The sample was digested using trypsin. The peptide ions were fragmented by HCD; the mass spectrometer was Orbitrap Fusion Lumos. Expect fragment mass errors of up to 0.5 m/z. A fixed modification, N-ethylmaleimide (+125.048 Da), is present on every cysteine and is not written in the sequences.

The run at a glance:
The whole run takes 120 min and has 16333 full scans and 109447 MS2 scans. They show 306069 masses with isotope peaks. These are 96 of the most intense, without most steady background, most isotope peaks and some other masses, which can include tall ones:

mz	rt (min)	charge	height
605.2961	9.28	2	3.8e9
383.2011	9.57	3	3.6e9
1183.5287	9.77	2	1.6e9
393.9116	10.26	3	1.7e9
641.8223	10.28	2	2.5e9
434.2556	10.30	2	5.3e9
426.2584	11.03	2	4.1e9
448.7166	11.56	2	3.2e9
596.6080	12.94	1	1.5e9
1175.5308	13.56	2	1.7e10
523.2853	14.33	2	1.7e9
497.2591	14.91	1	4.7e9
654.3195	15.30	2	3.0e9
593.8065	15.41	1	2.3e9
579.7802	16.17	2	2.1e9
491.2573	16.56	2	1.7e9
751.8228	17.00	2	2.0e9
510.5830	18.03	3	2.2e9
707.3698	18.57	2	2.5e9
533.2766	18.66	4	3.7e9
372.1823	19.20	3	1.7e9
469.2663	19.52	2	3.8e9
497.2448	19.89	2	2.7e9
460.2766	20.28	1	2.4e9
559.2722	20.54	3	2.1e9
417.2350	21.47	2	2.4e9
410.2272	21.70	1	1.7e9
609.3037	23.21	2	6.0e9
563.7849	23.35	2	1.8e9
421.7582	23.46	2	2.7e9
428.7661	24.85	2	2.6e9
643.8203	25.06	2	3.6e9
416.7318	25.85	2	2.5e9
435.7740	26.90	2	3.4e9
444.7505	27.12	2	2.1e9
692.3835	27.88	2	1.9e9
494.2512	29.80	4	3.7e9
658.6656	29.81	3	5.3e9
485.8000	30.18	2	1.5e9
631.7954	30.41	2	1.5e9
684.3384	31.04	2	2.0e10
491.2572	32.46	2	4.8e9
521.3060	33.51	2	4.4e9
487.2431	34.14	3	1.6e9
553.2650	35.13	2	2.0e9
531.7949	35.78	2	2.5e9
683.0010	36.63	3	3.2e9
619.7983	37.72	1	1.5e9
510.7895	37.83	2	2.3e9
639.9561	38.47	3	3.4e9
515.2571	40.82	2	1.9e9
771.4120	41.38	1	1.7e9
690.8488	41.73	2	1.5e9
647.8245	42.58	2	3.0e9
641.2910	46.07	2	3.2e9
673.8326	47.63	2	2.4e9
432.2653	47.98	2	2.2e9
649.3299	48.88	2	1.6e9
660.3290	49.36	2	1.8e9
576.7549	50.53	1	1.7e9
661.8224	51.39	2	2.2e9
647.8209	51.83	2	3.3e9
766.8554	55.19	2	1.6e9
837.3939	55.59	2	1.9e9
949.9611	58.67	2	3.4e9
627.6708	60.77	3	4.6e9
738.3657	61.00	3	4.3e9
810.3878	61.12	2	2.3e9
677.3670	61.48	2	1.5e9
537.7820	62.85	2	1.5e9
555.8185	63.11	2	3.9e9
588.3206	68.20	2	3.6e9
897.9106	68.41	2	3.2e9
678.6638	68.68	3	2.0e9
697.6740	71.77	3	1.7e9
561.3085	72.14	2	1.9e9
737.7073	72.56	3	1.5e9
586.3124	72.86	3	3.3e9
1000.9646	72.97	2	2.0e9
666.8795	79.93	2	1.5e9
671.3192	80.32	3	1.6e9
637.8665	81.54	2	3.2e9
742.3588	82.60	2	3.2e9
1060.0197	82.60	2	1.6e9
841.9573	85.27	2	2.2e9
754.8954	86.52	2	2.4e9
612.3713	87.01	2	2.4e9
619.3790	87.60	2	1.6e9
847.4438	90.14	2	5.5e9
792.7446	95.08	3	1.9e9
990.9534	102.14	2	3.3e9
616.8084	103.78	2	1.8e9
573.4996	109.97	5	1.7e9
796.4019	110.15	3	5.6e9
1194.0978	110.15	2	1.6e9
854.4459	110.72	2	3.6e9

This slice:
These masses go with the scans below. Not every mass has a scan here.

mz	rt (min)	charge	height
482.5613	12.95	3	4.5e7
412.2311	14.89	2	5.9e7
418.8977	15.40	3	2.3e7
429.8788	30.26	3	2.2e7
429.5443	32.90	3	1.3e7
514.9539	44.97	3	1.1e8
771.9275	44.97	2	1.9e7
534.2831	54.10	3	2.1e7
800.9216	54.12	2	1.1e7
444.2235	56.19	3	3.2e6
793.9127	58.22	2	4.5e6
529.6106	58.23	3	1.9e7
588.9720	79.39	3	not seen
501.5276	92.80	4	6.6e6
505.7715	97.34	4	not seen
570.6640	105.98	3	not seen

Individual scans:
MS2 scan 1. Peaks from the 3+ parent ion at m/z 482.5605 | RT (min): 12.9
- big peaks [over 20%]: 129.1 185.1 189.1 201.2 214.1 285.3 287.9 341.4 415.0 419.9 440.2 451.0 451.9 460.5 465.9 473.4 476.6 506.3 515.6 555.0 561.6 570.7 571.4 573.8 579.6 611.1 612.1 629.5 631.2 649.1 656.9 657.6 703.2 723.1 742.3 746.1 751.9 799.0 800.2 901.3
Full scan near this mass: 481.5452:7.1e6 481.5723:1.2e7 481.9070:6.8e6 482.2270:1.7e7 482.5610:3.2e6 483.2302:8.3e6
Sequence: MGVQETGMGNVGHK at M+1, probability 95%
Fragment matches:
| m/z | ion |
|---|---|
| 189.1 | b2+ |
| 287.9 | b3+ |
| 419.9 | y12+++ |
| 440.2 | y4+ |
| 451.0 | y9++ |
| 515.6 | y10++ |
| 579.6 | y11++ |
| 611.1 | y6+ |
| 657.6 | y13++ |
| 703.2 | b7+ |
| 742.3 | y7+ |

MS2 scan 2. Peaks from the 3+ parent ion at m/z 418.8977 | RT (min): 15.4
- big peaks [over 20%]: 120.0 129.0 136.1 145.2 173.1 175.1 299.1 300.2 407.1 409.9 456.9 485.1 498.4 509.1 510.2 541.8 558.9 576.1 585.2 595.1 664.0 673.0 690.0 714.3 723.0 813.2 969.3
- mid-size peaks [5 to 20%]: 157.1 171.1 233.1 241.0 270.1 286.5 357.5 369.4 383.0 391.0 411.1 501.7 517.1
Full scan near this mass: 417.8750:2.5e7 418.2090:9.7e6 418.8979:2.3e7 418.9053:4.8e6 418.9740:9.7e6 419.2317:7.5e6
Sequence: TAIGVVESSHVR, probability 99%
Fragment matches:
| m/z | ion |
|---|---|
| 145.2 | a2+ |
| 157.1 | y1-H2O+ |
| 173.1 | b2+ |
| 175.1 | y1+ |
| 407.1 | y7++ |
| 456.9 | y8++ |
| 485.1 | y9++ |
| 498.4 | y4+ |
| 541.8 | y10++ |
| 585.2 | y5+ |
| 714.3 | y6+ |
| 813.2 | y7+ |
| 969.3 | y9+ |

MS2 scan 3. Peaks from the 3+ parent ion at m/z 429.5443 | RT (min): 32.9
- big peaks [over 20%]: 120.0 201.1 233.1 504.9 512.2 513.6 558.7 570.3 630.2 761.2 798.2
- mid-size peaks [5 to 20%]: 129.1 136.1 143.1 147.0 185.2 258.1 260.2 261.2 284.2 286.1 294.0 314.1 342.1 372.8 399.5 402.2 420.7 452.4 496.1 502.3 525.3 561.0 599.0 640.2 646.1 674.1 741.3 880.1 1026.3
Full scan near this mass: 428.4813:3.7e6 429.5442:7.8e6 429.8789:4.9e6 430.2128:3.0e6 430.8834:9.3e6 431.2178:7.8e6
Sequence: FICGTQDLHK, probability 60%; else FICGTQDIHK, probability 35%
Fragment matches (top candidate):
| m/z | ion |
|---|---|
| 120.0 | imm(F) |
| 129.1 | y1-H2O+ |
| 147.0 | y1+ |
| 233.1 | a2+ |
| 284.2 | y2+ |
| 399.5 | y7++ |
| 502.3 | b8++ |
| 504.9 | y8-H2O++ |
| 512.2 | y4+ |
| 513.6 | y8++ |
| 570.3 | y9++ |
| 640.2 | y5+ |
| 741.3 | y6+ |
| 798.2 | y7+ |
| 1026.3 | y8+ |

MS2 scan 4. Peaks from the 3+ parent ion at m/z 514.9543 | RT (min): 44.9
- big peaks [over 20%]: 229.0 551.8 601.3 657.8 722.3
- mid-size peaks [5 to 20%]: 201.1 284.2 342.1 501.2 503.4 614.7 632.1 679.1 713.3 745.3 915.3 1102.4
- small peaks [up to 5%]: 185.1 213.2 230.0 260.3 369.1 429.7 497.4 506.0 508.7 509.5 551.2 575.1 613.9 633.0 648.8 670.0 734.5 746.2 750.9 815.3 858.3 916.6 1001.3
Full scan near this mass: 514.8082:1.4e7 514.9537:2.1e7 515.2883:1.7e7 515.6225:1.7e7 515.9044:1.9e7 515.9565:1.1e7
Sequence: VELVTGEGDRLNLK, probability 99%
Fragment matches:
| m/z | ion |
|---|---|
| 201.1 | a2+ |
| 229.0 | b2+ |
| 260.3 | y2+ |
| 342.1 | b3+ |
| 501.2 | y9++ |
| 551.8 | y10++ |
| 601.3 | y11++ |
| 648.8 | y12-H2O++ |
| 657.8 | y12++ |
| 713.3 | y13-H2O++ |
| 722.3 | y13++ |
| 815.3 | y7+ |
| 1001.3 | y9+ |
| 1102.4 | y10+ |

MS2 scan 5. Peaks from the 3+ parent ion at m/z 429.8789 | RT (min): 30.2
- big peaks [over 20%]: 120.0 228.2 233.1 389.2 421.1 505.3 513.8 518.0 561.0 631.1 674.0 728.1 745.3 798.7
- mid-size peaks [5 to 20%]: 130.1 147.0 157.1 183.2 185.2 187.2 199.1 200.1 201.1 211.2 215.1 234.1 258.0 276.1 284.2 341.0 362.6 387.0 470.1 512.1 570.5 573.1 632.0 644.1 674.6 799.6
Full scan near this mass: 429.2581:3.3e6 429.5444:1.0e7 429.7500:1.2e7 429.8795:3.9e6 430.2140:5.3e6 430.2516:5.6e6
Sequence: FICGTQDLHK at M+1, probability 85%; else FICGTQDIHK at M+1, probability 15%
Fragment matches (top candidate):
| m/z | ion |
|---|---|
| 120.0 | imm(F) |
| 147.0 | y1+ |
| 199.1 | y3++ |
| 233.1 | a2+ |
| 284.2 | y2+ |
| 512.1 | y4+ |
| 513.8 | y8++ |
| 570.5 | y9++ |

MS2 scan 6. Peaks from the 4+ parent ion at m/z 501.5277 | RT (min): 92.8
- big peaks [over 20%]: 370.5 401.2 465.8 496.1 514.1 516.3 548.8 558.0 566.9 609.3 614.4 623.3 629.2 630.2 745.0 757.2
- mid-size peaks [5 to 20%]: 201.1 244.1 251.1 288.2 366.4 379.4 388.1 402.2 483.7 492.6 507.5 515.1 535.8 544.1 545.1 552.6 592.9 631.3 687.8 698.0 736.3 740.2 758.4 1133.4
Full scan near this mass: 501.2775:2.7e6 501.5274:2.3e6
Sequence: LHLGHAWDTTLQDIIIR at M+1, probability 99%
Fragment matches:
| m/z | ion |
|---|---|
| 201.1 | y3++ |
| 251.1 | b2+ |
| 288.2 | y2+ |
| 401.2 | y3+ |
| 402.2 | y3+ iso1 |
| 465.8 | b8++ |
| 507.5 | b9-H2O++ or b9-NH3++ |
| 514.1 | y4+ |
| 515.1 | y4+ iso1 |
| 516.3 | b9++ |
| 558.0 | b5+ or b10-H2O++ |
| 566.9 | b10++ |
| 623.3 | b11++ |
| 629.2 | y5+ or b6+ |
| 736.3 | b13-NH3++ or b13-H2O++ |
| 740.2 | y6-NH3+ |
| 745.0 | b13++ |
| 757.2 | y6+ |
| 758.4 | y6+ iso1 |

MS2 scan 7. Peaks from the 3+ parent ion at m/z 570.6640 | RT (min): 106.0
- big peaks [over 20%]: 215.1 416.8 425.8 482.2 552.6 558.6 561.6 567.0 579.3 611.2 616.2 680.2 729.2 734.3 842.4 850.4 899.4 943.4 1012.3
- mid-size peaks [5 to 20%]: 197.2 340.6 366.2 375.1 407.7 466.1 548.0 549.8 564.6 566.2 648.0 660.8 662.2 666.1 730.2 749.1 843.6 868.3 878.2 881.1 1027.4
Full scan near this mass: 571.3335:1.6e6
Sequence: HIASGLSTTLLDIAGLK, probability 99%
Fragment matches:
| m/z | ion |
|---|---|
| 375.1 | b8-H2O++ |
| 425.8 | b9-H2O++ |
| 466.1 | b5+ |
| 482.2 | b10-H2O++ |
| 548.0 | b11++ |
| 564.6 | parent-H2O+++ |
| 566.2 | y11++ |
| 579.3 | b6+ |
| 616.2 | y6+ |
| 662.2 | b13++ |
| 666.1 | b7+ |
| 729.2 | y7+ |
| 842.4 | y8+ |
| 850.4 | b9-H2O+ |
| 868.3 | b9+ |
| 943.4 | y9+ |

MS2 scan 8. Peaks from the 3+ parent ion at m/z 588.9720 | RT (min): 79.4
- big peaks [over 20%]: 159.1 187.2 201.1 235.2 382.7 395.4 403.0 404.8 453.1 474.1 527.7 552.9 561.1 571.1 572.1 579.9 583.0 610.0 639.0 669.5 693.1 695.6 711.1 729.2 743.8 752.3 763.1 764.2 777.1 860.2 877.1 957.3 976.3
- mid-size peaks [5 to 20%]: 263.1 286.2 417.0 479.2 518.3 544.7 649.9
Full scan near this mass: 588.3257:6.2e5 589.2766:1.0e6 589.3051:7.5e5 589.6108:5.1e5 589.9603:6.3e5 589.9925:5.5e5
Sequence: EMLHVTPPMSAPDVLK, probability 90%
Fragment matches:
| m/z | ion |
|---|---|
| 286.2 | y5++ |
| 404.8 | b7++ |
| 453.1 | b8++ |
| 474.1 | y4+ |
| 479.2 | y9++ |
| 527.7 | y10++ |
| 571.1 | y5+ |
| 572.1 | y5+ iso1 |
| 583.0 | parent-H2O+++ |
| 610.0 | b5+ |
| 693.1 | b6-H2O+ |
| 711.1 | b6+ |
| 729.2 | y7+ |
| 743.8 | y14-H2O++ |
| 860.2 | y8+ |
| 957.3 | y9+ |

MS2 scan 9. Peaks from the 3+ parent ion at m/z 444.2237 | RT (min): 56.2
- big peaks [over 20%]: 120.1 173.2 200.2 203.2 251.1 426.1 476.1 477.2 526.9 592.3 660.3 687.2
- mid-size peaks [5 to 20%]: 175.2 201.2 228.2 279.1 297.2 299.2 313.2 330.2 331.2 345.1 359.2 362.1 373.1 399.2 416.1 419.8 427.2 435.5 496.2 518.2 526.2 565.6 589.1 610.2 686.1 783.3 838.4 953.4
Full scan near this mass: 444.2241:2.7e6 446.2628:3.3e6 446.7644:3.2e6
Sequence: FMVDDLNHLAR, probability 99%
Fragment matches:
| m/z | ion |
|---|---|
| 120.1 | imm(F) |
| 175.2 | y1+ |
| 228.2 | y2-H2O+ |
| 251.1 | a2+ |
| 279.1 | b2+ |
| 359.2 | y3+ |
| 362.1 | y6++ |
| 419.8 | y7++ |
| 477.2 | y8++ |
| 496.2 | y4+ |
| 526.9 | y9++ |
| 592.3 | y10++ |
| 610.2 | y5+ |
| 838.4 | y7+ |
| 953.4 | y8+ |

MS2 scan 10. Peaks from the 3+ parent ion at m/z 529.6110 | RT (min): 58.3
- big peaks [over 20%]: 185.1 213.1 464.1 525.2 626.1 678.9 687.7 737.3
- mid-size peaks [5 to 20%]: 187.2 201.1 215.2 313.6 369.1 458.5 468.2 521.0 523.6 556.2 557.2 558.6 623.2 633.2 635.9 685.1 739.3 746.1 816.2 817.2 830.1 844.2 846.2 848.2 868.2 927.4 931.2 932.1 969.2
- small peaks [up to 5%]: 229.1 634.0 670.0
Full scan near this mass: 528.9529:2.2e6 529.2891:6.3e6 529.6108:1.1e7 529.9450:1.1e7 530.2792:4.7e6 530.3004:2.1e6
Sequence: IVEEFTEITGVGHR, probability 99%
Fragment matches:
| m/z | ion |
|---|---|
| 185.1 | a2+ or y3++ |
| 213.1 | b2+ |
| 313.6 | y6++ |
| 369.1 | y3+ |
| 468.2 | y4+ |
| 523.6 | parent-H2O+++ |
| 525.2 | y5+ |
| 558.6 | y10++ |
| 623.2 | y11++ |
| 626.1 | y6+ |
| 678.9 | y12-H2O++ |
| 687.7 | y12++ |
| 737.3 | y13++ |
| 739.3 | y7+ |
| 848.2 | b7+ |
| 868.2 | y8+ |
| 969.2 | y9+ |

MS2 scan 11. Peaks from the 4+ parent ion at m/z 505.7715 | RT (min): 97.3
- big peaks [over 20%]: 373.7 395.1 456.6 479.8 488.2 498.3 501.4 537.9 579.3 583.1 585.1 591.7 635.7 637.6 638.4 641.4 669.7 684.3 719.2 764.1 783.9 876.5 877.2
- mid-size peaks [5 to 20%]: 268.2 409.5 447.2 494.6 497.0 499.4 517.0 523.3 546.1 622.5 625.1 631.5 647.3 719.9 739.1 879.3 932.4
Sequence: PGLWEVGVHIADVTHYVK, probability 99%
Fragment matches:
| m/z | ion |
|---|---|
| 268.2 | b3+ |
| 373.7 | y6++ |
| 395.1 | y10+++ |
| 447.2 | y12+++ |
| 488.2 | b9++ |
| 501.4 | parent-H2O++++ |
| 523.3 | y9++ or y14+++ |
| 546.1 | y4+ |
| 583.1 | b5+ or y10-H2O++ |
| 585.1 | y15+++ |
| 591.7 | y10++ |
| 637.6 | b12++ |
| 641.4 | y11++ |
| 647.3 | y5+ |
| 669.7 | y12++ |
| 783.9 | y14++ |
| 877.2 | y15++ |
| 932.4 | y8+ |

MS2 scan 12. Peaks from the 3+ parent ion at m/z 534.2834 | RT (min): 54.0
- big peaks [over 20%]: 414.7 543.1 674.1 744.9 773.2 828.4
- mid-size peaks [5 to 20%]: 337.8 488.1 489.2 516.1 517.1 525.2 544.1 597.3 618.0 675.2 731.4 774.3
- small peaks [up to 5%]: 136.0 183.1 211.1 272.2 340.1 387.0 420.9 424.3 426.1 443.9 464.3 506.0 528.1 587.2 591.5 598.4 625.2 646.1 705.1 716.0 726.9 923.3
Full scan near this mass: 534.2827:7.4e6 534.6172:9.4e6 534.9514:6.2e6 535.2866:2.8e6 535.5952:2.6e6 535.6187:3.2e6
Sequence: RGETVMVPLEDVAGK, probability 98%
Fragment matches:
| m/z | ion |
|---|---|
| 272.2 | b5++ |
| 387.0 | b7++ |
| 414.7 | y8++ |
| 426.1 | b4-H2O+ |
| 443.9 | b4+ |
| 464.3 | y9++ |
| 525.2 | b5-H2O+ |
| 543.1 | b5+ |
| 544.1 | b5+ iso1 |
| 618.0 | y6+ |
| 674.1 | b6+ |
| 675.2 | b6+ iso1 |
| 731.4 | y7+ |
| 773.2 | b7+ |
| 774.3 | b7+ iso1 |
| 828.4 | y8+ |

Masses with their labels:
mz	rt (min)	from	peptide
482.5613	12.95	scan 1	MGVQETGMGNVGHK at M+1
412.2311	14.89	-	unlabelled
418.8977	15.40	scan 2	TAIGVVESSHVR
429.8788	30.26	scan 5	FICGTQDLHK at M+1
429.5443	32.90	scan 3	FICGTQDLHK (I or L uncertain)
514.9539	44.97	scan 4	VELVTGEGDRLNLK
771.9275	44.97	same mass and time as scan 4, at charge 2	VELVTGEGDRLNLK
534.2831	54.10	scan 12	RGETVMVPLEDVAGK
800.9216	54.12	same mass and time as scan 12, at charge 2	RGETVMVPLEDVAGK
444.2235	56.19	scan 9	FMVDDLNHLAR
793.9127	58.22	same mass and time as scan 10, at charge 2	IVEEFTEITGVGHR
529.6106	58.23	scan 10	IVEEFTEITGVGHR
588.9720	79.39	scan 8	EMLHVTPPMSAPDVLK
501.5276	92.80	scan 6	LHLGHAWDTTLQDIIIR at M+1
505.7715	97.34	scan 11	PGLWEVGVHIADVTHYVK
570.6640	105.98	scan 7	HIASGLSTTLLDIAGLK